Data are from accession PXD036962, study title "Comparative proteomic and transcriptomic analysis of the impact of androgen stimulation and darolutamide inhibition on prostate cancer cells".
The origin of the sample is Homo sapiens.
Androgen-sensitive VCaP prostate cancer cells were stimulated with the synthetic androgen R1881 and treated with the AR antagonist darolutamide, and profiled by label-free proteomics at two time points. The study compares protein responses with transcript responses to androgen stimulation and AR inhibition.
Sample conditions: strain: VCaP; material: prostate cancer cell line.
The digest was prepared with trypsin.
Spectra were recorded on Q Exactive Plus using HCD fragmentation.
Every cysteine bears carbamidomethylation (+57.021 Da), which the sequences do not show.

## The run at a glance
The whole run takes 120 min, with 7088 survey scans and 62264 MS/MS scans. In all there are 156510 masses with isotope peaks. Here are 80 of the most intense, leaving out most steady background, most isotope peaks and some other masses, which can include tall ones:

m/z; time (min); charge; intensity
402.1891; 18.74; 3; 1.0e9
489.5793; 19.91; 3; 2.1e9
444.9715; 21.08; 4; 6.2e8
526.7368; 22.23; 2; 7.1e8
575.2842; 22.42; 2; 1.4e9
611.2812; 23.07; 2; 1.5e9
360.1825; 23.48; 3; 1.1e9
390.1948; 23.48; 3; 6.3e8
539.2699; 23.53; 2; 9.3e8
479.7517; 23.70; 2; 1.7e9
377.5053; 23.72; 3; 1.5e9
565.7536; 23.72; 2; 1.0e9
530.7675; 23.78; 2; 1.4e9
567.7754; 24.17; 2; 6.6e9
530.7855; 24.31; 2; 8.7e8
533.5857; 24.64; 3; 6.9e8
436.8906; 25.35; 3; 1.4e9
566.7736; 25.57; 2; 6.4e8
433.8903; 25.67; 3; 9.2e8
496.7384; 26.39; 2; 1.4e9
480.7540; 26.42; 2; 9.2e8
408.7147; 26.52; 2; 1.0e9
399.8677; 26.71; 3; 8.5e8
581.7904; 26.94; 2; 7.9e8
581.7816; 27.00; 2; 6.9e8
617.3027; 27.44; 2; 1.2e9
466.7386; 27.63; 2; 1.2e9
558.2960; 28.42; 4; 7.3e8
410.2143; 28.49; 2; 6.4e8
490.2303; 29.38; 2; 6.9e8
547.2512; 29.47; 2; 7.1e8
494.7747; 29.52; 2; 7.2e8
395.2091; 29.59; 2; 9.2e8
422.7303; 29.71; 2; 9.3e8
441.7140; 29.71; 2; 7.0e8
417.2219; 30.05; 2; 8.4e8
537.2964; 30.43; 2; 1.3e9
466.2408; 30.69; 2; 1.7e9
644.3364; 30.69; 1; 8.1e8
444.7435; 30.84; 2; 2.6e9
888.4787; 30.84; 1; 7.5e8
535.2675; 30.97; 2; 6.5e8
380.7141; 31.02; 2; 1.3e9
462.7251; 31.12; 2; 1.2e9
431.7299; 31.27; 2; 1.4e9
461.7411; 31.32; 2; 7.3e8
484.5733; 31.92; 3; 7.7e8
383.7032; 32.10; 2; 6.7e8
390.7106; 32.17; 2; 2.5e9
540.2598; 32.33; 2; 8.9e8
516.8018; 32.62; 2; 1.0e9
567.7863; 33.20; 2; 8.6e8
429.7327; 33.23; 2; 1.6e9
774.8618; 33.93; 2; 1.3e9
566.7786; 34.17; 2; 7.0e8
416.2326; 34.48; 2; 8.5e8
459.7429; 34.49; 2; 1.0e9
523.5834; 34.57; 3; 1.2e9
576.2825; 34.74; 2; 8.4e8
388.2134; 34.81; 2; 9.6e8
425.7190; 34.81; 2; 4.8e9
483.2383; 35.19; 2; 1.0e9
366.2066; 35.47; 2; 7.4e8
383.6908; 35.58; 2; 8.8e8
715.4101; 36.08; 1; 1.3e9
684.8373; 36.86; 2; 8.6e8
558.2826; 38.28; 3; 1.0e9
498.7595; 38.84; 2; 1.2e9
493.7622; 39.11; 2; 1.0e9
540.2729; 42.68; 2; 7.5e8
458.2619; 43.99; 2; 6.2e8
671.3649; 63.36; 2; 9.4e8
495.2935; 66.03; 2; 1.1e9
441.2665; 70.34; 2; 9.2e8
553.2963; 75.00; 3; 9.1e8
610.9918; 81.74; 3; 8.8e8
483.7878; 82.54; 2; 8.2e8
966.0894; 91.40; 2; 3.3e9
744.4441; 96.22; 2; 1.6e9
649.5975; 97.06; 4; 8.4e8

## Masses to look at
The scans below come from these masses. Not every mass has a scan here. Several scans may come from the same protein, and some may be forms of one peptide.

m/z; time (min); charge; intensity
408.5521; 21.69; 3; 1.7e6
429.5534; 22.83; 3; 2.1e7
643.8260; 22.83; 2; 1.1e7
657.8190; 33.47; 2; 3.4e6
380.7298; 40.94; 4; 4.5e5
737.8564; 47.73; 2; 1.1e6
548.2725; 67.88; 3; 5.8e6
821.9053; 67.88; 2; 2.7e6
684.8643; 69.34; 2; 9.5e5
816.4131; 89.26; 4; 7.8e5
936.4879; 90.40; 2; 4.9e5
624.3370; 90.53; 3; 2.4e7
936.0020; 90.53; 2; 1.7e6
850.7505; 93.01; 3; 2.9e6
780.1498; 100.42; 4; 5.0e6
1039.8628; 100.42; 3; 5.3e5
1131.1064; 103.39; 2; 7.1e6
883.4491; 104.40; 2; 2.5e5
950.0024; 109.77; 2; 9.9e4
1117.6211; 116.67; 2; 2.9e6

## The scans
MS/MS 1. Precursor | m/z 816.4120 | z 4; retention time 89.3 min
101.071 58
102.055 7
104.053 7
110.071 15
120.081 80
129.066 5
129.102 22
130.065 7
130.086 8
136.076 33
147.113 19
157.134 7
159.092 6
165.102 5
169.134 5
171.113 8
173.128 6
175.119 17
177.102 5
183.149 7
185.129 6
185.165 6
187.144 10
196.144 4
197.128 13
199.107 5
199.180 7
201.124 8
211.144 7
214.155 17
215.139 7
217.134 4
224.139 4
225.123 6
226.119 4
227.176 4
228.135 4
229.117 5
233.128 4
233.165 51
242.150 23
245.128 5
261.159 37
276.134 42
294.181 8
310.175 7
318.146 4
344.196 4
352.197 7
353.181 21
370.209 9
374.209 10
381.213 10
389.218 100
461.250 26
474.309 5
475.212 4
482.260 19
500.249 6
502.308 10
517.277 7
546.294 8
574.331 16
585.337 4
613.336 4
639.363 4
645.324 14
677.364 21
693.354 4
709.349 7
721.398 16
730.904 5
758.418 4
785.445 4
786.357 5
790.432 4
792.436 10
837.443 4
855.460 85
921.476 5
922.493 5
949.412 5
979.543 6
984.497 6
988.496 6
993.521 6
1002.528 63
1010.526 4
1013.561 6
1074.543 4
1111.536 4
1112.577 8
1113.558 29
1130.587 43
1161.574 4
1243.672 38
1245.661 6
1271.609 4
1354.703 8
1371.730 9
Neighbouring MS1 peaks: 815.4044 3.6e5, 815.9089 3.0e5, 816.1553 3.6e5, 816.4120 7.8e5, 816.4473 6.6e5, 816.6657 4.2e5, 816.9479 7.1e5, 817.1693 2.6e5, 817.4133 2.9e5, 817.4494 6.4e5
Proposed sequence: KQSQLSLLDYFLQEHGSYTTEAFLSAQR as its M+2 isotope
Match confidence: moderate, 65%
Close rivals: KQSQLSLLDYFLQ[+0.9840]EHGSYTTEAFLSAQR as its M+1 isotope - very weak, 20%
Fragment matches (first sequence):
| m/z | ion |
|---|---|
| 101.071 | imm. Q |
| 102.055 | imm. E |
| 110.071 | imm. H |
| 120.081 | b2-H2O++ |
| 136.076 | imm. Y |
| 175.119 | y1+ |
| 344.196 | b3+ |
| 352.197 | y6-H2O++ |
| 374.209 | y3+ |
| 461.250 | y4+ |
| 574.331 | y5+ |
| 585.337 | b5+ |
| 721.398 | y6+ |
| 785.445 | b7+ |
| 792.436 | y7+ |
| 921.476 | y8+ |
| 1013.561 | b9+ |
| 1111.536 | b19-NH3++ |
| 1161.574 | b20-H2O++ |

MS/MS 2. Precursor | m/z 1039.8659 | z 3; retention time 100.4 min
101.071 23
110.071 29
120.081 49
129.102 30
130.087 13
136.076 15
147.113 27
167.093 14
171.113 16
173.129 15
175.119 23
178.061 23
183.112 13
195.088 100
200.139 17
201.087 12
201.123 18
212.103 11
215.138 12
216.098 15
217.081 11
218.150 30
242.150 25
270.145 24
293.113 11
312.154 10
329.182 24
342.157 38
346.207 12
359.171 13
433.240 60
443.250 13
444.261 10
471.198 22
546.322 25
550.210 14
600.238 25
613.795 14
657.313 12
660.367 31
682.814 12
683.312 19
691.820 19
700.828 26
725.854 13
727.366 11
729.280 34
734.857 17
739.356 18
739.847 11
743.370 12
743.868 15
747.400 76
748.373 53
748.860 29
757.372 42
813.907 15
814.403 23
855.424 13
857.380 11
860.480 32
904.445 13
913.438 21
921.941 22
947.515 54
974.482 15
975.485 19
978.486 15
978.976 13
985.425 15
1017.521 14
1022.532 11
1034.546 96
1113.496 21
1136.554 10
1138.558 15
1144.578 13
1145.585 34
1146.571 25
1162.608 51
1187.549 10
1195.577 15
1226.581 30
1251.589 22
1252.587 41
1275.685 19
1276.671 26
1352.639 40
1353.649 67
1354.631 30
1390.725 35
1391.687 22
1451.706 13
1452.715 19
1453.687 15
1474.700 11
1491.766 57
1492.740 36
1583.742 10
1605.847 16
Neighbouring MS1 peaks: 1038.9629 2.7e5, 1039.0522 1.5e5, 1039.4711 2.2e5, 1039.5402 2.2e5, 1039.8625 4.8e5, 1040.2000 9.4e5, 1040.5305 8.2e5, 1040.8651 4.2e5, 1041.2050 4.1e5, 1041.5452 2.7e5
Proposed sequence: GHFEEEKQQLSSLITDLQSSISNLSQAK
Match confidence: very strong, 99%
Fragment matches:
| m/z | ion |
|---|---|
| 101.071 | imm. Q |
| 110.071 | imm. H |
| 120.081 | imm. F |
| 129.102 | y1-H2O+ |
| 130.087 | y1-NH3+ |
| 147.113 | y1+ |
| 167.093 | a2+ |
| 195.088 | b2+ |
| 200.139 | y2-H2O+ |
| 201.123 | y2-NH3+ |
| 215.138 | int IT |
| 216.098 | int QS |
| 217.081 | int TD |
| 218.150 | y2+ |
| 242.150 | int QL |
| 329.182 | y3-NH3+ |
| 342.157 | b3+ |
| 346.207 | y3+ |
| 433.240 | y4+ |
| 443.250 | int LITD |
| 471.198 | b4+ |
| 546.322 | y5+ |
| 600.238 | b5+ |
| 613.795 | b10++ |
| 657.313 | b11++ |
| 660.367 | y6+ |
| 691.820 | b12-H2O++ |
| 700.828 | b12++ |
| 729.280 | b6+ |
| 747.400 | y7+ |
| 748.373 | b13-H2O++ |
| 748.860 | b13-NH3++ |
| 757.372 | b13++ |
| 813.907 | b14++ |
| 814.403 | b14++ 13C |
| 855.424 | b15-H2O++ |
| 857.380 | b7+ |
| 860.480 | y8+ |
| 913.438 | b16-NH3++ |
| 921.941 | b16++ |
| 947.515 | y9+ |
| 978.486 | b17++ |
| 985.425 | b8+ |
| 1017.521 | y10-NH3+ |
| 1034.546 | y10+ |
| 1113.496 | b9+ |
| 1144.578 | y11-H2O+ |
| 1145.585 | y11-NH3+ |
| 1162.608 | y11+ |
| 1226.581 | b10+ |
| 1275.685 | y12+ |
| 1390.725 | y13+ |
| 1491.766 | y14+ |

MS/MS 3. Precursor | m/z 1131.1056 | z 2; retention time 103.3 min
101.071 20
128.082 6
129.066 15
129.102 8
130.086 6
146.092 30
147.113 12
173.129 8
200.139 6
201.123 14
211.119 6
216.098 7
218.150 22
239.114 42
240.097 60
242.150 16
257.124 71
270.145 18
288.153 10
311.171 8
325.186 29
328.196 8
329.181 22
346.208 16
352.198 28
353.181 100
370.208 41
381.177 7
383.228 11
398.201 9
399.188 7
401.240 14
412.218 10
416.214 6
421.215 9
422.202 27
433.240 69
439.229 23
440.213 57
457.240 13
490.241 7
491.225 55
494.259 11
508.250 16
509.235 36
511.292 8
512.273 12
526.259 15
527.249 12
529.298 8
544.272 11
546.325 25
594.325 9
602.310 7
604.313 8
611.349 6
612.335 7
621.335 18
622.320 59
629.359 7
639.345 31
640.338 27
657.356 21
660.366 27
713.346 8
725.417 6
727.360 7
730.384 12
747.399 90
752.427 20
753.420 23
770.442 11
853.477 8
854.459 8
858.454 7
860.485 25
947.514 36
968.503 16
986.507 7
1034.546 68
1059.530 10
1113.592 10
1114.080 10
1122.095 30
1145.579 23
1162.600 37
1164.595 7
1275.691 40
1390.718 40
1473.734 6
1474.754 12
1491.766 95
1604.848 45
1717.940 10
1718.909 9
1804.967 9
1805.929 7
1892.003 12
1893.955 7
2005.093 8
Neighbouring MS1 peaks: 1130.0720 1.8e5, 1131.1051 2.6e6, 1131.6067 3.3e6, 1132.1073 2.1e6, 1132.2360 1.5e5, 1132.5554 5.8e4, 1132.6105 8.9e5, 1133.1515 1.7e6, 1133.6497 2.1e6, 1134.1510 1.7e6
Compared with scan 2, the neutral mass is about 856.38 Da lighter. Recurring here: that scan's y7+, y8+, y9+, y10+, y11+, y12+, y13+ and y14+. Moved by the same mass: scan 2's b9+ to 257.124 (b2+ here), b10+ to 370.208 (b3+ here).
Proposed sequence: QQLSSLITDLQSSISNLSQAK
Match confidence: very strong, 99%
Fragment matches:
| m/z | ion |
|---|---|
| 101.071 | a1+ |
| 129.102 | y1-H2O+ |
| 130.086 | y1-NH3+ |
| 147.113 | y1+ |
| 200.139 | y2-H2O+ |
| 201.123 | y2-NH3+ |
| 216.098 | int QS |
| 218.150 | y2+ |
| 239.114 | b2-H2O+ |
| 240.097 | b2-NH3+ |
| 242.150 | int QL |
| 257.124 | b2+ |
| 270.145 | int LSS-H2O |
| 288.153 | int LSS |
| 328.196 | y3-H2O+ |
| 329.181 | y3-NH3+ |
| 346.208 | y3+ |
| 352.198 | b3-H2O+ |
| 353.181 | b3-NH3+ |
| 370.208 | b3+ |
| 401.240 | int LSSL |
| 416.214 | y4-NH3+ |
| 433.240 | y4+ |
| 439.229 | b4-H2O+ |
| 440.213 | b4-NH3+ |
| 457.240 | b4+ |
| 526.259 | b5-H2O+ |
| 527.249 | b5-NH3+ |
| 529.298 | y5-NH3+ |
| 544.272 | b5+ |
| 546.325 | y5+ |
| 629.359 | a6+ |
| 639.345 | b6-H2O+ |
| 657.356 | b6+ |
| 660.366 | y6+ |
| 747.399 | y7+ |
| 752.427 | b7-H2O+ |
| 753.420 | b7-NH3+ |
| 770.442 | b7+ |
| 853.477 | b8-H2O+ |
| 854.459 | b8-NH3+ |
| 860.485 | y8+ |
| 947.514 | y9+ |
| 968.503 | b9-H2O+ |
| 986.507 | b9+ |
| 1034.546 | y10+ |
| 1122.095 | p-H2O++ |
| 1145.579 | y11-NH3+ |
| 1162.600 | y11+ |
| 1275.691 | y12+ |
| 1390.718 | y13+ |
| 1491.766 | y14+ |
| 1604.848 | y15+ |
| 1717.940 | y16+ |
| 1804.967 | y17+ |
| 1892.003 | y18+ |
| 2005.093 | y19+ |

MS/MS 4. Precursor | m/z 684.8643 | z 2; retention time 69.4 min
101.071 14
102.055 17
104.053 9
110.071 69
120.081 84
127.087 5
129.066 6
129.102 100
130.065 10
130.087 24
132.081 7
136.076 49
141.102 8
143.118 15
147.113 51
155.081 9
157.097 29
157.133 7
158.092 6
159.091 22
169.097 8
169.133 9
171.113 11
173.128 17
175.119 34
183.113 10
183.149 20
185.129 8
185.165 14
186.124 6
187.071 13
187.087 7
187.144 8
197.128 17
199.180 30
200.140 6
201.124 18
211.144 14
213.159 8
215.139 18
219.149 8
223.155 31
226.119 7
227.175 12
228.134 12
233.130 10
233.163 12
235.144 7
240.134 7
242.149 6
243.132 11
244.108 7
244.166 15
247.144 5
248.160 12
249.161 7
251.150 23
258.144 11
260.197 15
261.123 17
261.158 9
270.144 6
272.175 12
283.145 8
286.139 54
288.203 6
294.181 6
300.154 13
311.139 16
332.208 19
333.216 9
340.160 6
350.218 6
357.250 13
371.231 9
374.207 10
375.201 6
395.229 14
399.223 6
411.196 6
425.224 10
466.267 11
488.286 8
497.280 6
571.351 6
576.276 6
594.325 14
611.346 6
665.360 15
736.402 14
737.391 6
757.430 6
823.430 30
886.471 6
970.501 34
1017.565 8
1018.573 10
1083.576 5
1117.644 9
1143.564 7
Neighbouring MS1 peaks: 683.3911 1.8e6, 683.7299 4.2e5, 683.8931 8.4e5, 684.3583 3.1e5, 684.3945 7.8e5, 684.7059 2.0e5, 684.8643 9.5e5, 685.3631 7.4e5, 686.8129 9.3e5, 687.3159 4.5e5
Proposed sequence: VGEIFSAAGAAFTK
Match confidence: very strong, 99%
Fragment matches:
| m/z | ion |
|---|---|
| 102.055 | imm. E |
| 120.081 | imm. F |
| 129.102 | a2+ |
| 130.087 | y1-NH3+ |
| 147.113 | y1+ |
| 157.097 | b2+ |
| 248.160 | y2+ |
| 258.144 | a3+ |
| 286.139 | b3+ |
| 300.154 | int GEI |
| 371.231 | a4+ |
| 395.229 | y3+ |
| 399.223 | b4+ |
| 466.267 | y4+ |
| 594.325 | y6+ |
| 665.360 | y7+ |
| 736.402 | y8+ |
| 823.430 | y9+ |
| 970.501 | y10+ |
| 1083.576 | y11+ |

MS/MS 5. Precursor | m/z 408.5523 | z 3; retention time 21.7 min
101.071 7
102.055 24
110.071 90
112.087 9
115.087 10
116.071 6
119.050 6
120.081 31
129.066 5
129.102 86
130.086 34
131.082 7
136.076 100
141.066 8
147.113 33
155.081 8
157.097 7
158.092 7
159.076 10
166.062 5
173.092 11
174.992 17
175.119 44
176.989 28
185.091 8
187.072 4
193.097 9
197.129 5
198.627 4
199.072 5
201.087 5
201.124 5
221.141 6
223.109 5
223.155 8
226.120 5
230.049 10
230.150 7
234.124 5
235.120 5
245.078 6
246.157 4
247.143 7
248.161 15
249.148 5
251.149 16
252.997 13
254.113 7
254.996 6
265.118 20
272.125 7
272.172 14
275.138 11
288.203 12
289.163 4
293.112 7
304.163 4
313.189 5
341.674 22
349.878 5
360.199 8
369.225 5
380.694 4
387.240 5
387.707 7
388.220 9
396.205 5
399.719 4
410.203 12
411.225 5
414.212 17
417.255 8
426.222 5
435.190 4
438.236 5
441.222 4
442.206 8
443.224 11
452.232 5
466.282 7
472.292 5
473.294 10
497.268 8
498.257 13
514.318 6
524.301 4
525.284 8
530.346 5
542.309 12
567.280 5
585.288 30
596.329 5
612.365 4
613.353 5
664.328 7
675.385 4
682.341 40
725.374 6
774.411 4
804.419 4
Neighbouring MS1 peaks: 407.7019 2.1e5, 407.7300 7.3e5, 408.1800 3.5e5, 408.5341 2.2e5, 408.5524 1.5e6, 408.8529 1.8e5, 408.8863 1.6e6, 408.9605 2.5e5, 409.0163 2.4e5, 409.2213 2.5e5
Proposed sequence: KYLHPSSYTK
Match confidence: very strong, 99%
Fragment matches:
| m/z | ion |
|---|---|
| 110.071 | imm. H |
| 116.071 | y2-NH3++ |
| 129.102 | y1-H2O+ |
| 130.086 | y1-NH3+ |
| 136.076 | imm. Y |
| 147.113 | y1+ |
| 230.150 | y2-H2O+ |
| 248.161 | y2+ |
| 254.113 | int PSS-H2O |
| 272.125 | int PSS |
| 275.138 | b2-NH3+ |
| 341.674 | y6++ |
| 387.240 | b3-H2O+ |
| 388.220 | b3-NH3+ |
| 410.203 | y7++ |
| 411.225 | y3+ |
| 414.212 | int YLH |
| 435.190 | int PSSY |
| 498.257 | y4+ |
| 514.318 | a4+ |
| 524.301 | b4-H2O+ |
| 525.284 | b4-NH3+ |
| 542.309 | b4+ |
| 567.280 | y5-H2O+ |
| 585.288 | y5+ |
| 664.328 | y6-H2O+ |
| 682.341 | y6+ |

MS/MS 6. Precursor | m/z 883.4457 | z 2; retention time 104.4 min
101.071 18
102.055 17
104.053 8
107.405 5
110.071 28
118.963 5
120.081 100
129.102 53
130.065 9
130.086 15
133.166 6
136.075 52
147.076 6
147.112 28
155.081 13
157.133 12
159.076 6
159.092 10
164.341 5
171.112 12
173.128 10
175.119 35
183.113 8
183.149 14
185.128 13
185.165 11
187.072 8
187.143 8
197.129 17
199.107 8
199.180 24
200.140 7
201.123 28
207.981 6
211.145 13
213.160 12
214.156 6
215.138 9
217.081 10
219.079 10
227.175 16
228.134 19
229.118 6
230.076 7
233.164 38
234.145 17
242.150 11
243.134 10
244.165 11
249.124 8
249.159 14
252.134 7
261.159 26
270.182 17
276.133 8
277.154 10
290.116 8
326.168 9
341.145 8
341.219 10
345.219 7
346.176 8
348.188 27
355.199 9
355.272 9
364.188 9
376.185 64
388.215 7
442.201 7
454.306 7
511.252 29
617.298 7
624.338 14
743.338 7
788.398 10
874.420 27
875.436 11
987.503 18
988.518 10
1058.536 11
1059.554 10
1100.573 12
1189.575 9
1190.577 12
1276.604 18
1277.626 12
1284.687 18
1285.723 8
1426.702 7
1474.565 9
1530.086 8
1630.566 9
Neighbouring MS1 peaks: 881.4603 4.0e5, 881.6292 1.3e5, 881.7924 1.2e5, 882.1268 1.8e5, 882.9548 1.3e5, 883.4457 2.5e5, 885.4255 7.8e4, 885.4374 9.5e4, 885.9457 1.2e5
Proposed sequence: LFDISMAISYLYNSK as its M+1 isotope
Match confidence: very strong, 99%
Fragment matches:
| m/z | ion |
|---|---|
| 104.053 | imm. M |
| 120.081 | imm. F |
| 129.102 | y1-H2O+ |
| 130.086 | y1-NH3+ |
| 136.075 | imm. Y |
| 147.112 | y1+ |
| 233.164 | a2+ |
| 234.145 | y2+ |
| 261.159 | b2+ |
| 290.116 | int SMA |
| 346.176 | int ISY-H2O |
| 348.188 | y3+ |
| 364.188 | int ISY |
| 376.185 | b3+ |
| 511.252 | y4+ |
| 624.338 | y5+ |
| 874.420 | y7+ |
| 987.503 | y8+ |
| 1058.536 | y9+ |
| 1189.575 | y10+ |
| 1190.577 | y10+ 13C |
| 1276.604 | y11+ |

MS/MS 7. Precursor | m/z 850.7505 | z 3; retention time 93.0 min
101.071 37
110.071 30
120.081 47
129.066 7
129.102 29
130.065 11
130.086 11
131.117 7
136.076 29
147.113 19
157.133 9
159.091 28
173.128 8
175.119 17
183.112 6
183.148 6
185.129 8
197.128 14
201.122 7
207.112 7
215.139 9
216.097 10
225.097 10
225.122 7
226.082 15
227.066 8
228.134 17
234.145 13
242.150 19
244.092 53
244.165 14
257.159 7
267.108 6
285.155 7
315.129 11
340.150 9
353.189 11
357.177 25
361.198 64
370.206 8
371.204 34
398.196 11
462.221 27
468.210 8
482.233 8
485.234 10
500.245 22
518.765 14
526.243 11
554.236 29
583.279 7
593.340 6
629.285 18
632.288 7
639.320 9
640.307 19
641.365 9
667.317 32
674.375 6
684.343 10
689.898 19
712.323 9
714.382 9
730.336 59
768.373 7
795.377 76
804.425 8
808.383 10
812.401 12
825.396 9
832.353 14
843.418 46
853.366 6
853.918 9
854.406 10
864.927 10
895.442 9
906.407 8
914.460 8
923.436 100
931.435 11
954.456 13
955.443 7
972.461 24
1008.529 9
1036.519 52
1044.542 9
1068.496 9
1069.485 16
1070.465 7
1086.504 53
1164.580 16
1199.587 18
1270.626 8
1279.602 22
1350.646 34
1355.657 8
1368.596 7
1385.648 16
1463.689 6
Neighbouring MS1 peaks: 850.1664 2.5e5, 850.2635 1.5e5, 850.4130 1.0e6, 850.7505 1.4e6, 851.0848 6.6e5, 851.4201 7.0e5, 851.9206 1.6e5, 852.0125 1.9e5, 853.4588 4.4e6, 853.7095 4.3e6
Proposed sequence: EFASHLQQLQ[-17.0265]DALNELTEEHSK
Match confidence: very weak, 35%
Fragment matches:
| m/z | ion |
|---|---|
| 101.071 | imm. Q |
| 110.071 | imm. H |
| 120.081 | imm. F |
| 129.102 | y1-H2O+ |
| 130.086 | y1-NH3+ |
| 147.113 | y1+ |
| 157.133 | int AL-CO |
| 185.129 | int AL |
| 197.128 | int LQ[-17.0265]-CO |
| 215.139 | int LT |
| 216.097 | int NE-CO |
| 225.097 | int SH |
| 225.122 | int LQ[-17.0265] |
| 226.082 | int NE-H2O |
| 227.066 | int Q[-17.0265]D |
| 228.134 | int LN |
| 234.145 | y2+ |
| 242.150 | int LQ |
| 244.092 | int NE |
| 267.108 | int EH |
| 340.150 | int LQ[-17.0265]D |
| 353.189 | y3-H2O+ |
| 357.177 | int LNE |
| 370.206 | int LQQ |
| 371.204 | y3+ |
| 398.196 | b7-H2O++ |
| 462.221 | b8-H2O++ |
| 468.210 | int QLQ[-17.0265]D |
| 482.233 | y4-H2O+ |
| 500.245 | y4+ |
| 518.765 | b9-H2O++ |
| 554.236 | b5-H2O+ |
| 583.279 | b10++ |
| 629.285 | y5+ |
| 632.288 | b11-NH3++ |
| 667.317 | b6-H2O+ |
| 712.323 | y6-H2O+ |
| 730.336 | y6+ |
| 795.377 | b7-H2O+ |
| 843.418 | y7+ |
| 854.406 | b15++ |
| 923.436 | b8-H2O+ |
| 954.456 | y8-H2O+ |
| 955.443 | y8-NH3+ |
| 972.461 | y8+ |
| 1036.519 | b9-H2O+ |
| 1068.496 | y9-H2O+ |
| 1069.485 | y9-NH3+ |
| 1086.504 | y9+ |
| 1199.587 | y10+ |
| 1270.626 | y11+ |
| 1385.648 | y12+ |

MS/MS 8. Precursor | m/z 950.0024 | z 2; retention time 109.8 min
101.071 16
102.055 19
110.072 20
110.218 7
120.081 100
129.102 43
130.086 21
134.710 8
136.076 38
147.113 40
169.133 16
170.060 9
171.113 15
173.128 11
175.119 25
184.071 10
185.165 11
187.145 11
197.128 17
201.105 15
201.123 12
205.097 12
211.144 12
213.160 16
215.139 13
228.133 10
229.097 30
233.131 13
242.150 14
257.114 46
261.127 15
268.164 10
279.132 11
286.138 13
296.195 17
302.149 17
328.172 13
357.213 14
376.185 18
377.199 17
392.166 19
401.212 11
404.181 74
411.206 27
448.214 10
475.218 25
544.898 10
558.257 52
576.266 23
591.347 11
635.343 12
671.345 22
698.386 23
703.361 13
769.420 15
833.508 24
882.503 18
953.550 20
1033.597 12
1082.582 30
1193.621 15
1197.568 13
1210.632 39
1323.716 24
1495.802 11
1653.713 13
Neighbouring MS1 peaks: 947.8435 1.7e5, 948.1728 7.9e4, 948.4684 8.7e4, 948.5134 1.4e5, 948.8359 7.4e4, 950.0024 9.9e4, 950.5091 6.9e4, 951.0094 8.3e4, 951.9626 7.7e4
Proposed sequence: [+27.9949]-VEFATLQEALAHALTEK
Match confidence: strong, 90%
Fragment matches:
| m/z | ion |
|---|---|
| 101.071 | imm. Q |
| 102.055 | imm. E |
| 110.072 | imm. H |
| 120.081 | imm. F |
| 129.102 | y1-H2O+ |
| 130.086 | y1-NH3+ |
| 147.113 | y1+ |
| 187.145 | int TL-CO |
| 197.128 | int TL-H2O |
| 215.139 | int TL |
| 242.150 | int LQ |
| 257.114 | b2+ |
| 376.185 | a3+ |
| 377.199 | y3+ |
| 404.181 | b3+ |
| 475.218 | b4+ |
| 558.257 | b5-H2O+ |
| 576.266 | b5+ |
| 671.345 | b6-H2O+ |
| 698.386 | y6+ |
| 769.420 | y7+ |
| 882.503 | y8+ |
| 953.550 | y9+ |
| 1082.582 | y10+ |
| 1193.621 | y11-NH3+ |
| 1210.632 | y11+ |
| 1323.716 | y12+ |
| 1495.802 | y14+ |

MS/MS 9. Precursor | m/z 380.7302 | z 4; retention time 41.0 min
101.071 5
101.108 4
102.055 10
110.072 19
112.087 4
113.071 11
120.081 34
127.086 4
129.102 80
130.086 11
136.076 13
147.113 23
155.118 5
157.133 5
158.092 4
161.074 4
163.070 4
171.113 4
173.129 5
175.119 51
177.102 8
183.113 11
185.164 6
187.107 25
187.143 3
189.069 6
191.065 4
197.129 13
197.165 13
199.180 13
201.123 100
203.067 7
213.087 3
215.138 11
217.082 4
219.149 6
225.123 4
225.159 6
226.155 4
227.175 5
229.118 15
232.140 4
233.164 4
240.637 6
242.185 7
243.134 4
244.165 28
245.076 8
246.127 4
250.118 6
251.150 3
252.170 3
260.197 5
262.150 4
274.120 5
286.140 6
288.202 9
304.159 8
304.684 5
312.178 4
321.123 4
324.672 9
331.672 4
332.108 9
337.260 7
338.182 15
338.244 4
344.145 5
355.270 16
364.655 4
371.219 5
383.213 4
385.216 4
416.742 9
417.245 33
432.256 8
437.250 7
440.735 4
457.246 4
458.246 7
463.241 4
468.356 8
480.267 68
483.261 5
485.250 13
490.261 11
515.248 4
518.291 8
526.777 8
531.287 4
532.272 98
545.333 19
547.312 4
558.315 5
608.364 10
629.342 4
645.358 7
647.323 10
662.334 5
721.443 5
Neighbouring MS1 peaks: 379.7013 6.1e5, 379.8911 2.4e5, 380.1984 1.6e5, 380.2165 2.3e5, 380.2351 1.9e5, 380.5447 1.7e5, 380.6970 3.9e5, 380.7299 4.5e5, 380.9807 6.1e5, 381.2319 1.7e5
Proposed sequence: KLILSDELKPAHR
Match confidence: very strong, 99%
Fragment matches:
| m/z | ion |
|---|---|
| 101.108 | a1+ |
| 102.055 | imm. E |
| 110.072 | imm. H |
| 112.087 | imm. R-NH3 |
| 158.092 | y1-NH3+ |
| 175.119 | y1+ |
| 225.159 | b2-NH3+ |
| 240.637 | y4++ |
| 242.185 | b2+ |
| 304.684 | y5++ |
| 312.178 | y2+ |
| 332.108 | int SDE |
| 337.260 | b3-H2O+ |
| 338.244 | b3-NH3+ |
| 355.270 | b3+ |
| 383.213 | y3+ |
| 416.742 | y7-H2O++ |
| 463.241 | y4-NH3+ |
| 468.356 | b4+ |
| 480.267 | y4+ |
| 483.261 | y8++ |
| 526.777 | y9++ |
| 608.364 | y5+ |
| 721.443 | y6+ |

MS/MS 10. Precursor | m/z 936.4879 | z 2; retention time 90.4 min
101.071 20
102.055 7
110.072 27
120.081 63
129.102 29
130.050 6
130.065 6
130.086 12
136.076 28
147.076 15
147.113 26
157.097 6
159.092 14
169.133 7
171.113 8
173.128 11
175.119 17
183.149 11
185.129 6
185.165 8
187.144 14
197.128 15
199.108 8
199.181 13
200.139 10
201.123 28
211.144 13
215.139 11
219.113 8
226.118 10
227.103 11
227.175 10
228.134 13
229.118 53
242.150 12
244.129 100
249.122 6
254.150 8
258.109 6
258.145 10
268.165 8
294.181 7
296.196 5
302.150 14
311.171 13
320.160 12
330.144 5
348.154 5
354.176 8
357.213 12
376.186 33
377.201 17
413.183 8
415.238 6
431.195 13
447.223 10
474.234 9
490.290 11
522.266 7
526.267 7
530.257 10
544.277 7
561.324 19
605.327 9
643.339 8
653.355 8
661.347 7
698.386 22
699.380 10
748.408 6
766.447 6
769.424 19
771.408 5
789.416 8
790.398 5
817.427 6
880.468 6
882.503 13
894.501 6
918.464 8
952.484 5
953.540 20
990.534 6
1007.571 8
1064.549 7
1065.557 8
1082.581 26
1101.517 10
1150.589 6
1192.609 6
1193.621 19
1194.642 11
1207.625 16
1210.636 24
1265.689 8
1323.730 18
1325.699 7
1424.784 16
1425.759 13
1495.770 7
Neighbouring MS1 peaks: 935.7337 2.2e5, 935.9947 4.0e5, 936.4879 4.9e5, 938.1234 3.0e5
Proposed sequence: VEFATLQEALAHALTEK as its M+1 isotope
Match confidence: strong, 90%
Fragment matches:
| m/z | ion |
|---|---|
| 101.071 | imm. Q |
| 102.055 | imm. E |
| 110.072 | imm. H |
| 120.081 | imm. F |
| 129.102 | y1-H2O+ |
| 130.086 | y1-NH3+ |
| 147.113 | y1+ |
| 185.129 | int AL |
| 187.144 | int TL-CO |
| 197.128 | int TL-H2O |
| 201.123 | a2+ |
| 215.139 | int TL |
| 219.113 | int FA |
| 229.118 | b2+ |
| 242.150 | int LQ |
| 258.109 | int QE |
| 258.145 | y2-H2O+ |
| 302.150 | int FAT-H2O |
| 320.160 | int FAT |
| 330.144 | int EFA-H2O |
| 348.154 | int EFA |
| 376.186 | b3+ |
| 377.201 | y3+ |
| 447.223 | b4+ |
| 490.290 | y4+ |
| 530.257 | b5-H2O+ |
| 561.324 | y5+ |
| 643.339 | b6-H2O+ |
| 653.355 | y12-H2O++ |
| 661.347 | b6+ |
| 698.386 | y6+ |
| 748.408 | y14++ |
| 769.424 | y7+ |
| 771.408 | b7-H2O+ |
| 789.416 | b7+ |
| 882.503 | y8+ |
| 918.464 | b8+ |
| 953.540 | y9+ |
| 1065.557 | y10-NH3+ |
| 1082.581 | y10+ |
| 1192.609 | y11-H2O+ |
| 1193.621 | y11-NH3+ |
| 1210.636 | y11+ |
| 1323.730 | y12+ |
| 1424.784 | y13+ |

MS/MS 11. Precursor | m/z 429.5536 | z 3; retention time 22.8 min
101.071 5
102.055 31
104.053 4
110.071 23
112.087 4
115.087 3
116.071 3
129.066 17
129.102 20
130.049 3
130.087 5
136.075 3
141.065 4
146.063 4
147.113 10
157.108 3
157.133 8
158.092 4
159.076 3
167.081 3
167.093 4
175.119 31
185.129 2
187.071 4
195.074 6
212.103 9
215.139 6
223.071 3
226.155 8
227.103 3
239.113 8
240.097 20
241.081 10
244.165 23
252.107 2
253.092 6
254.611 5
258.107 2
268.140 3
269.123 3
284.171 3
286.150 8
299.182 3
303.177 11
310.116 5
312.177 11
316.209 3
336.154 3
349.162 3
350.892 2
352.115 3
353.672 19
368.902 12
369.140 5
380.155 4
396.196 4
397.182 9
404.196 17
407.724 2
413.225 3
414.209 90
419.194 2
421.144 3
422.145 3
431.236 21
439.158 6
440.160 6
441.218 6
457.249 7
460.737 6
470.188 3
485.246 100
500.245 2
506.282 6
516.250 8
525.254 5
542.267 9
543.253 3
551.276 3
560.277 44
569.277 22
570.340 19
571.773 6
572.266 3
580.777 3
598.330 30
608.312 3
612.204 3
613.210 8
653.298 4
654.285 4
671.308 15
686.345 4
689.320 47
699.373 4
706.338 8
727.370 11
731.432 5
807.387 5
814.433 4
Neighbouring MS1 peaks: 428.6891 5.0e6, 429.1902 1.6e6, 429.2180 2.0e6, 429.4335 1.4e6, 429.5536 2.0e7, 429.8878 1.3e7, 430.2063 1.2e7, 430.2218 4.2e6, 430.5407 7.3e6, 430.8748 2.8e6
Proposed sequence: RAADALEEQQR
Match confidence: very strong, 99%
Fragment matches:
| m/z | ion |
|---|---|
| 101.071 | imm. Q |
| 102.055 | imm. E |
| 112.087 | imm. R-NH3 |
| 157.108 | y1-H2O+ |
| 157.133 | int AL-CO |
| 158.092 | y1-NH3+ |
| 159.076 | int AD-CO |
| 175.119 | y1+ |
| 185.129 | int AL |
| 187.071 | int AD |
| 240.097 | int EQ-H2O |
| 258.107 | int EQ |
| 286.150 | y2-NH3+ |
| 299.182 | b3+ |
| 303.177 | y2+ |
| 396.196 | b4-H2O+ |
| 397.182 | b4-NH3+ |
| 413.225 | y3-H2O+ |
| 414.209 | b4+ |
| 431.236 | y3+ |
| 457.249 | a5+ |
| 485.246 | b5+ |
| 542.267 | y4-H2O+ |
| 543.253 | y4-NH3+ |
| 560.277 | y4+ |
| 598.330 | b6+ |
| 671.308 | y5-H2O+ |
| 689.320 | y5+ |
| 699.373 | a7+ |
| 727.370 | b7+ |

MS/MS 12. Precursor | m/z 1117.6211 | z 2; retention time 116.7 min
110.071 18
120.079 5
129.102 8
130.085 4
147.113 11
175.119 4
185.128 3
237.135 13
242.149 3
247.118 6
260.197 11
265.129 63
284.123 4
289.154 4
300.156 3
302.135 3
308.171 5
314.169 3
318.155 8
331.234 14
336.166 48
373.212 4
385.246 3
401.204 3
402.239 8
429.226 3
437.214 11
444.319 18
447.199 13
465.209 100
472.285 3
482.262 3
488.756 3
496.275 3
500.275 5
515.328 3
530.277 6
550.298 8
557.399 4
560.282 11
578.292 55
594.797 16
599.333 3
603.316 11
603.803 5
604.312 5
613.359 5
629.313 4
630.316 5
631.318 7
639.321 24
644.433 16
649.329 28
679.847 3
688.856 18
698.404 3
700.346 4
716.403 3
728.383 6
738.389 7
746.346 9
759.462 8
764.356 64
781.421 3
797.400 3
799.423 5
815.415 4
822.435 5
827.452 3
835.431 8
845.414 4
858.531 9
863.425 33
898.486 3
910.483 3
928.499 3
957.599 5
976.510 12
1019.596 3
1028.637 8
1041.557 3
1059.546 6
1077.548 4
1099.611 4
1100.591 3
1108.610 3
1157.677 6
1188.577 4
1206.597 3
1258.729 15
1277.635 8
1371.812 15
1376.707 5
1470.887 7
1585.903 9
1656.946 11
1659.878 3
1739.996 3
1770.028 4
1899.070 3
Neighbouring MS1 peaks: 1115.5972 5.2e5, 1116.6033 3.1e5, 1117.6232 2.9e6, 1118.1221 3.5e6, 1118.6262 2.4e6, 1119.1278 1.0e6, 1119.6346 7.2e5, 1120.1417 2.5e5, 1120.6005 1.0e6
Proposed sequence: [+27.9949]-VHAELADVLTEAVVDSILAIK
Match confidence: strong, 85%
Fragment matches:
| m/z | ion |
|---|---|
| 110.071 | imm. H |
| 129.102 | y1-H2O+ |
| 130.085 | y1-NH3+ |
| 147.113 | y1+ |
| 185.128 | int LA |
| 237.135 | a2+ |
| 247.118 | b2-H2O+ |
| 260.197 | y2+ |
| 265.129 | b2+ |
| 284.123 | int TEA-H2O |
| 300.156 | int LAD |
| 302.135 | int TEA |
| 308.171 | a3+ |
| 314.169 | int AEL |
| 318.155 | b3-H2O+ |
| 331.234 | y3+ |
| 336.166 | b3+ |
| 385.246 | int SILA |
| 401.204 | int TEAV |
| 437.214 | a4+ |
| 444.319 | y4+ |
| 447.199 | b4-H2O+ |
| 465.209 | b4+ |
| 530.277 | b10-H2O++ |
| 550.298 | a5+ |
| 557.399 | y5+ |
| 560.282 | b5-H2O+ |
| 578.292 | b5+ |
| 594.797 | b11-H2O++ |
| 603.803 | b11++ |
| 630.316 | b12-H2O++ |
| 631.318 | b6-H2O+ |
| 639.321 | b12++ |
| 644.433 | y6+ |
| 649.329 | b6+ |
| 679.847 | b13-H2O++ |
| 688.856 | b13++ |
| 738.389 | b14++ |
| 746.346 | b7-H2O+ |
| 759.462 | y7+ |
| 764.356 | b7+ |
| 835.431 | a8+ |
| 845.414 | b8-H2O+ |
| 858.531 | y8+ |
| 863.425 | b8+ |
| 957.599 | y9+ |
| 976.510 | b9+ |
| 1028.637 | y10+ |
| 1059.546 | b10-H2O+ |
| 1077.548 | b10+ |
| 1108.610 | p-H2O++ |
| 1157.677 | y11+ |
| 1206.597 | b11+ |
| 1258.729 | y12+ |
| 1277.635 | b12+ |
| 1371.812 | y13+ |
| 1376.707 | b13+ |
| 1470.887 | y14+ |
| 1585.903 | y15+ |
| 1656.946 | y16+ |
| 1770.028 | y17+ |
| 1899.070 | y18+ |

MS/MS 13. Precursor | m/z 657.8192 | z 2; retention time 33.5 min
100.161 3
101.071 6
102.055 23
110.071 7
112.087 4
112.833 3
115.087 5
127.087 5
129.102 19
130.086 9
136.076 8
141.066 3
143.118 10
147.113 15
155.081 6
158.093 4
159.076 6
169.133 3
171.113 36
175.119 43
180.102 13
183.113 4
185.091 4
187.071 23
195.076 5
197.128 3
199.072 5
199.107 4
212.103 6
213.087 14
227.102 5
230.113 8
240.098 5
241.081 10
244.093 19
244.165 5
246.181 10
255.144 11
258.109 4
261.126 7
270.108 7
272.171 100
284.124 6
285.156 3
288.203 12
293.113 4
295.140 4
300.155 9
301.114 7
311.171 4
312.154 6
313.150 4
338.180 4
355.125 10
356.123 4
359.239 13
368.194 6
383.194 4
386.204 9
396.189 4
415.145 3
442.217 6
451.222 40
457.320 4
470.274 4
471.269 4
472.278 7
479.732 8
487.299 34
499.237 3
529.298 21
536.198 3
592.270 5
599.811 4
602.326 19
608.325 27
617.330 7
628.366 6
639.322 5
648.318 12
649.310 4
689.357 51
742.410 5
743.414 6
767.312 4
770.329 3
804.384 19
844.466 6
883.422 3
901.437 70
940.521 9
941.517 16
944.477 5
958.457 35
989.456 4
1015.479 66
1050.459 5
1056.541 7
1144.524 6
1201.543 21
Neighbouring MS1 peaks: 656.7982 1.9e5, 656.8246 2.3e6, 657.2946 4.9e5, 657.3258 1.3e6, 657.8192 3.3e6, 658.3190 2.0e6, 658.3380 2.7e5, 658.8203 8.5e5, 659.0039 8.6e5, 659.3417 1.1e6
Proposed sequence: LGEGGPDSDQAIR
Match confidence: very strong, 99%
Fragment matches:
| m/z | ion |
|---|---|
| 101.071 | imm. Q |
| 102.055 | imm. E |
| 112.087 | imm. R-NH3 |
| 127.087 | int GP-CO |
| 143.118 | a2+ |
| 155.081 | int GP |
| 158.093 | y1-NH3+ |
| 159.076 | int GE-CO |
| 171.113 | b2+ |
| 175.119 | y1+ |
| 185.091 | int PD-CO |
| 187.071 | int GE |
| 212.103 | int GGP |
| 213.087 | int PD |
| 244.093 | int DQ |
| 270.108 | int GPD |
| 288.203 | y2+ |
| 300.155 | b3+ |
| 301.114 | int GEGG |
| 359.239 | y3+ |
| 396.189 | b5-H2O+ |
| 415.145 | int PDSD |
| 442.217 | y8-H2O++ |
| 451.222 | y8++ |
| 470.274 | y4-NH3+ |
| 479.732 | y9++ |
| 487.299 | y4+ |
| 499.237 | y10-H2O++ |
| 592.270 | y12-H2O++ |
| 602.326 | y5+ |
| 649.310 | p-NH3++ |
| 689.357 | y6+ |
| 804.384 | y7+ |
| 883.422 | y8-H2O+ |
| 901.437 | y8+ |
| 958.457 | y9+ |
| 1015.479 | y10+ |
| 1144.524 | y11+ |
| 1201.543 | y12+ |

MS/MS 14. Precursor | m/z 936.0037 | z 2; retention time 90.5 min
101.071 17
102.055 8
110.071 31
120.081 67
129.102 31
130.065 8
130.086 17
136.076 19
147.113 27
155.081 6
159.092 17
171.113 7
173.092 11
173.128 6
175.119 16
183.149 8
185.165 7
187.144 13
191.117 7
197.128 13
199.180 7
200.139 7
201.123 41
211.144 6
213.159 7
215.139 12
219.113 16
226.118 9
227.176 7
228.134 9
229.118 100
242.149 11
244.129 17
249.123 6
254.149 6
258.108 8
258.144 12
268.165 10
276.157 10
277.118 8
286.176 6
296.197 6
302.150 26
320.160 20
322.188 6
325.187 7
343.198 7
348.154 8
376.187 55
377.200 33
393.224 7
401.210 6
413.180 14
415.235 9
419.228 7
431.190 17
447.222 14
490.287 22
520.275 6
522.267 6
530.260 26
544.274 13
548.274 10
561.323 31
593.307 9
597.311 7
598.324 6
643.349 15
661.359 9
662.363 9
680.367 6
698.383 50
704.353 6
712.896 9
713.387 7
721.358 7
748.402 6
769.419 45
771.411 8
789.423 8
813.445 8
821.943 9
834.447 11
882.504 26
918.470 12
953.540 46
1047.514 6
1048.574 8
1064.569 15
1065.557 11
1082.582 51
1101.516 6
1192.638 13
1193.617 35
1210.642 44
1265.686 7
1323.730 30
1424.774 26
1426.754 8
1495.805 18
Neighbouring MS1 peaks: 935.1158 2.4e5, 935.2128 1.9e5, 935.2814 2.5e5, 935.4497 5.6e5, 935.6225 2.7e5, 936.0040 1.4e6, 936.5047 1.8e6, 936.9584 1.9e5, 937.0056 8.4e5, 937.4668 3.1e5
Against scan 8, the neutral mass is about 28.00 Da lighter. Shared peaks include scan 8's y6+, y7+, y8+, y9+, y10+, y11+, y12+ and y14+. Shifted by that mass: that scan's b2+ to 229.118, b3+ to 376.187, b4+ to 447.222, b5+ to 548.274.
Proposed sequence: VEFATLQEALAHALTEK
Match confidence: very strong, 99%
Fragment matches:
| m/z | ion |
|---|---|
| 101.071 | imm. Q |
| 102.055 | imm. E |
| 110.071 | imm. H |
| 120.081 | imm. F |
| 129.102 | y1-H2O+ |
| 130.086 | y1-NH3+ |
| 147.113 | y1+ |
| 155.081 | int AT-H2O |
| 173.092 | int AT |
| 187.144 | int TL-CO |
| 191.117 | int FA-CO |
| 197.128 | int TL-H2O |
| 201.123 | a2+ |
| 215.139 | int TL |
| 219.113 | int FA |
| 229.118 | b2+ |
| 242.149 | int LQ |
| 249.123 | int EF-CO |
| 258.108 | int QE |
| 258.144 | y2-H2O+ |
| 268.165 | int ATL-H2O |
| 276.157 | y2+ |
| 277.118 | int EF |
| 286.176 | int ATL |
| 302.150 | int FAT-H2O |
| 320.160 | int FAT |
| 322.188 | int LAH |
| 325.187 | int TLQ-H2O |
| 343.198 | int TLQ |
| 348.154 | int EFA |
| 376.187 | b3+ |
| 377.200 | y3+ |
| 393.224 | int ALAH |
| 419.228 | a4+ |
| 447.222 | b4+ |
| 490.287 | y4+ |
| 520.275 | a5+ |
| 530.260 | b5-H2O+ |
| 548.274 | b5+ |
| 561.323 | y5+ |
| 597.311 | y11-NH3++ |
| 643.349 | b6-H2O+ |
| 661.359 | b6+ |
| 662.363 | y12++ |
| 680.367 | y6-H2O+ |
| 698.383 | y6+ |
| 712.896 | y13++ |
| 748.402 | y14++ |
| 769.419 | y7+ |
| 771.411 | b7-H2O+ |
| 821.943 | y15++ |
| 882.504 | y8+ |
| 953.540 | y9+ |
| 1064.569 | y10-H2O+ |
| 1065.557 | y10-NH3+ |
| 1082.582 | y10+ |
| 1192.638 | y11-H2O+ |
| 1193.617 | y11-NH3+ |
| 1210.642 | y11+ |
| 1323.730 | y12+ |
| 1424.774 | y13+ |
| 1495.805 | y14+ |

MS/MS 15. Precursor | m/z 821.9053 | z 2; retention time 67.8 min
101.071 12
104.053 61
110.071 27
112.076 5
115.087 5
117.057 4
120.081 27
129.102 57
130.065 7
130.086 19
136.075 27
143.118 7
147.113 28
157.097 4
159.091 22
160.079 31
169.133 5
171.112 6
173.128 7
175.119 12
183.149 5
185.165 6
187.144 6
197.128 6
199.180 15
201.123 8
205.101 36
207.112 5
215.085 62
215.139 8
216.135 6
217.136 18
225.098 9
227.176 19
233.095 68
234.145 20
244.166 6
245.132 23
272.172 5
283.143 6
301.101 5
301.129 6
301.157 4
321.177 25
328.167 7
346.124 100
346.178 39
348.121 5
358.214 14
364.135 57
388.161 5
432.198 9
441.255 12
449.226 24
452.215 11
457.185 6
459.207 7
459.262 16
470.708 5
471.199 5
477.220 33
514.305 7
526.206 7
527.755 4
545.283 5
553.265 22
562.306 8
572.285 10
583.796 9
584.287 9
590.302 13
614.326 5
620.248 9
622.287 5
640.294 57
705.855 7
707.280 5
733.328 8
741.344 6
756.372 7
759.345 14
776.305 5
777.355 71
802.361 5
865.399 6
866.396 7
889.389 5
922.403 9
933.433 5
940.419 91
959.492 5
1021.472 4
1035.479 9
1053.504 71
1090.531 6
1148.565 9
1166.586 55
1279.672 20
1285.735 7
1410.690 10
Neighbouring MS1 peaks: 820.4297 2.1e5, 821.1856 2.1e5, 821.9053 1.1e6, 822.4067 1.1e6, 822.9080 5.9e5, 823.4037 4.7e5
Proposed sequence: MTMLLLYHSTMSSK
Match confidence: very strong, 99%
Fragment matches:
| m/z | ion |
|---|---|
| 104.053 | imm. M |
| 110.071 | imm. H |
| 129.102 | y1-H2O+ |
| 130.086 | y1-NH3+ |
| 136.075 | imm. Y |
| 147.113 | y1+ |
| 199.180 | int LL-CO |
| 205.101 | a2+ |
| 215.085 | b2-H2O+ |
| 216.135 | y2-H2O+ |
| 217.136 | int ML-CO |
| 225.098 | int HS |
| 227.176 | int LL |
| 233.095 | b2+ |
| 234.145 | y2+ |
| 245.132 | int ML |
| 301.129 | int YH |
| 321.177 | y3+ |
| 328.167 | int TML-H2O |
| 346.124 | b3-H2O+ |
| 346.178 | int TML |
| 358.214 | int MLL |
| 364.135 | b3+ |
| 388.161 | int YHS |
| 449.226 | a4+ |
| 452.215 | y4+ |
| 457.185 | int HSTM |
| 459.207 | b4-H2O+ |
| 459.262 | int TMLL |
| 470.708 | y8++ |
| 477.220 | b4+ |
| 553.265 | y5+ |
| 562.306 | a5+ |
| 583.796 | y10++ |
| 590.302 | b5+ |
| 622.287 | y6-H2O+ |
| 640.294 | y6+ |
| 705.855 | y12++ |
| 759.345 | y7-H2O+ |
| 777.355 | y7+ |
| 922.403 | y8-H2O+ |
| 940.419 | y8+ |
| 1053.504 | y9+ |
| 1090.531 | b9+ |
| 1148.565 | y10-H2O+ |
| 1166.586 | y10+ |
| 1279.672 | y11+ |

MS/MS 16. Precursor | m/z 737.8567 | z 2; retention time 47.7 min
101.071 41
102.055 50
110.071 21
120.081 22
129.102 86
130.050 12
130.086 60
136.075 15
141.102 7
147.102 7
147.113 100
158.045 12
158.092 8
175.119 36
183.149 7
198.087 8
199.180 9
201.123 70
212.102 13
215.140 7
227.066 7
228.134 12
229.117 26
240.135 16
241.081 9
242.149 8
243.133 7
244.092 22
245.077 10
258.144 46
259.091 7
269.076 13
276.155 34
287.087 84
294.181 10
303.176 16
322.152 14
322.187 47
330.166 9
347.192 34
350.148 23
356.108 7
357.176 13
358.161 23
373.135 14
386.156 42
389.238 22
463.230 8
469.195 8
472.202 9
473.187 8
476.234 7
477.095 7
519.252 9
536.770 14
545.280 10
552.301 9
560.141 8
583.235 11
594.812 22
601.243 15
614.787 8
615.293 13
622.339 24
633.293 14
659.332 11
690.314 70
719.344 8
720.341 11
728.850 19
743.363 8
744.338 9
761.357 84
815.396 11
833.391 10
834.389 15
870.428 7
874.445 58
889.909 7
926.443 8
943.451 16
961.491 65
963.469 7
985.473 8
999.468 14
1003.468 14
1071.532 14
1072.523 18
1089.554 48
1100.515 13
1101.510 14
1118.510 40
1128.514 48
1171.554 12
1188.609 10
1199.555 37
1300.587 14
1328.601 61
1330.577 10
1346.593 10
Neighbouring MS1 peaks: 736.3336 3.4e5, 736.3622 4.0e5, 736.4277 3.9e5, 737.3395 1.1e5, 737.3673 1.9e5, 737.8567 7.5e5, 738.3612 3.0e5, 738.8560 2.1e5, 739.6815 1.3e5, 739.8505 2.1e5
Proposed sequence: [+27.9949]-EEVQSLREEAEK
Match confidence: strong, 90%
Fragment matches:
| m/z | ion |
|---|---|
| 101.071 | imm. Q |
| 102.055 | imm. E |
| 129.102 | y1-H2O+ |
| 130.050 | a1+ |
| 130.086 | y1-NH3+ |
| 147.113 | y1+ |
| 158.045 | b1+ |
| 201.123 | int SL |
| 228.134 | int VQ |
| 229.117 | int EV |
| 258.144 | y2-H2O+ |
| 259.091 | a2+ |
| 269.076 | b2-H2O+ |
| 276.155 | y2+ |
| 287.087 | b2+ |
| 330.166 | y3-NH3+ |
| 347.192 | y3+ |
| 357.176 | int EVQ |
| 358.161 | a3+ |
| 386.156 | b3+ |
| 476.234 | y4+ |
| 536.770 | y9-NH3++ |
| 545.280 | y9++ |
| 583.235 | b5-H2O+ |
| 594.812 | y10++ |
| 601.243 | b5+ |
| 659.332 | y11++ |
| 728.850 | p-H2O++ |
| 743.363 | y6-H2O+ |
| 870.428 | b7+ |
| 961.491 | y8+ |
| 999.468 | b8+ |
| 1071.532 | y9-H2O+ |
| 1072.523 | y9-NH3+ |
| 1089.554 | y9+ |
| 1100.515 | a9+ |
| 1101.510 | a9+ 13C |
| 1128.514 | b9+ |
| 1171.554 | a10+ |
| 1188.609 | y10+ |
| 1199.555 | b10+ |
| 1328.601 | b11+ |

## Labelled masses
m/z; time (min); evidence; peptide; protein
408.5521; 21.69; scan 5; KYLHPSSYTK; CUL2
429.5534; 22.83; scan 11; RAADALEEQQR; NUMA1
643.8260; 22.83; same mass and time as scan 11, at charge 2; RAADALEEQQR; NUMA1
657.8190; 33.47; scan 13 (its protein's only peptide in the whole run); LGEGGPDSDQAIR; FAM234A (rests on one peptide)
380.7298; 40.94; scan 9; KLILSDELKPAHR; PI4KB
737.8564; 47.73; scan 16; [+27.9949]-EEVQSLREEAEK; NUMA1
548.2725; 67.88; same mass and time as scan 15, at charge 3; MTMLLLYHSTMSSK; NUMA1
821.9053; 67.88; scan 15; MTMLLLYHSTMSSK; NUMA1
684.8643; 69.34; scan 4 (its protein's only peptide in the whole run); VGEIFSAAGAAFTK; BACC1 (rests on one peptide)
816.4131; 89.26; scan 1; KQSQLSLLDYFLQEHGSYTTEAFLSAQR as its M+2 isotope (uncertain); PI4KB
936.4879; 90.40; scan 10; VEFATLQEALAHALTEK as its M+1 isotope; NUMA1
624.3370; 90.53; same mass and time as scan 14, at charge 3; VEFATLQEALAHALTEK; NUMA1
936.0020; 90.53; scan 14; VEFATLQEALAHALTEK; NUMA1
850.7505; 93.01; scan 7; EFASHLQQLQ[-17.0265]DALNELTEEHSK (only a guess); NUMA1, if the peptide is right
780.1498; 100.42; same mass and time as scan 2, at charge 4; GHFEEEKQQLSSLITDLQSSISNLSQAK; NUMA1
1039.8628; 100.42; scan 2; GHFEEEKQQLSSLITDLQSSISNLSQAK; NUMA1
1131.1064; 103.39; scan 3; QQLSSLITDLQSSISNLSQAK; NUMA1
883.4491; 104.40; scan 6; LFDISMAISYLYNSK as its M+1 isotope; PI4KB
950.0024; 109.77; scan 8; [+27.9949]-VEFATLQEALAHALTEK; NUMA1
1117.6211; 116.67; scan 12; [+27.9949]-VHAELADVLTEAVVDSILAIK; CCT6A

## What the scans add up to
- Scans 1, 6 and 9: 3 peptides of Phosphatidylinositol 4-kinase beta (PI4KB, Q9UBF8). These scans cover residues 138-152, 238-250 and 624-651 of its 816 residues.
- Scans 2, 3, 8, 10, 11, 14, 15 and 16: 6 peptides of Nuclear mitotic apparatus protein 1 (NUMA1, Q14980). These scans cover residues 98-111, 455-482, 724-734, 1043-1059 and 1292-1303 of its 2115 residues. Scan 7 may belong here too.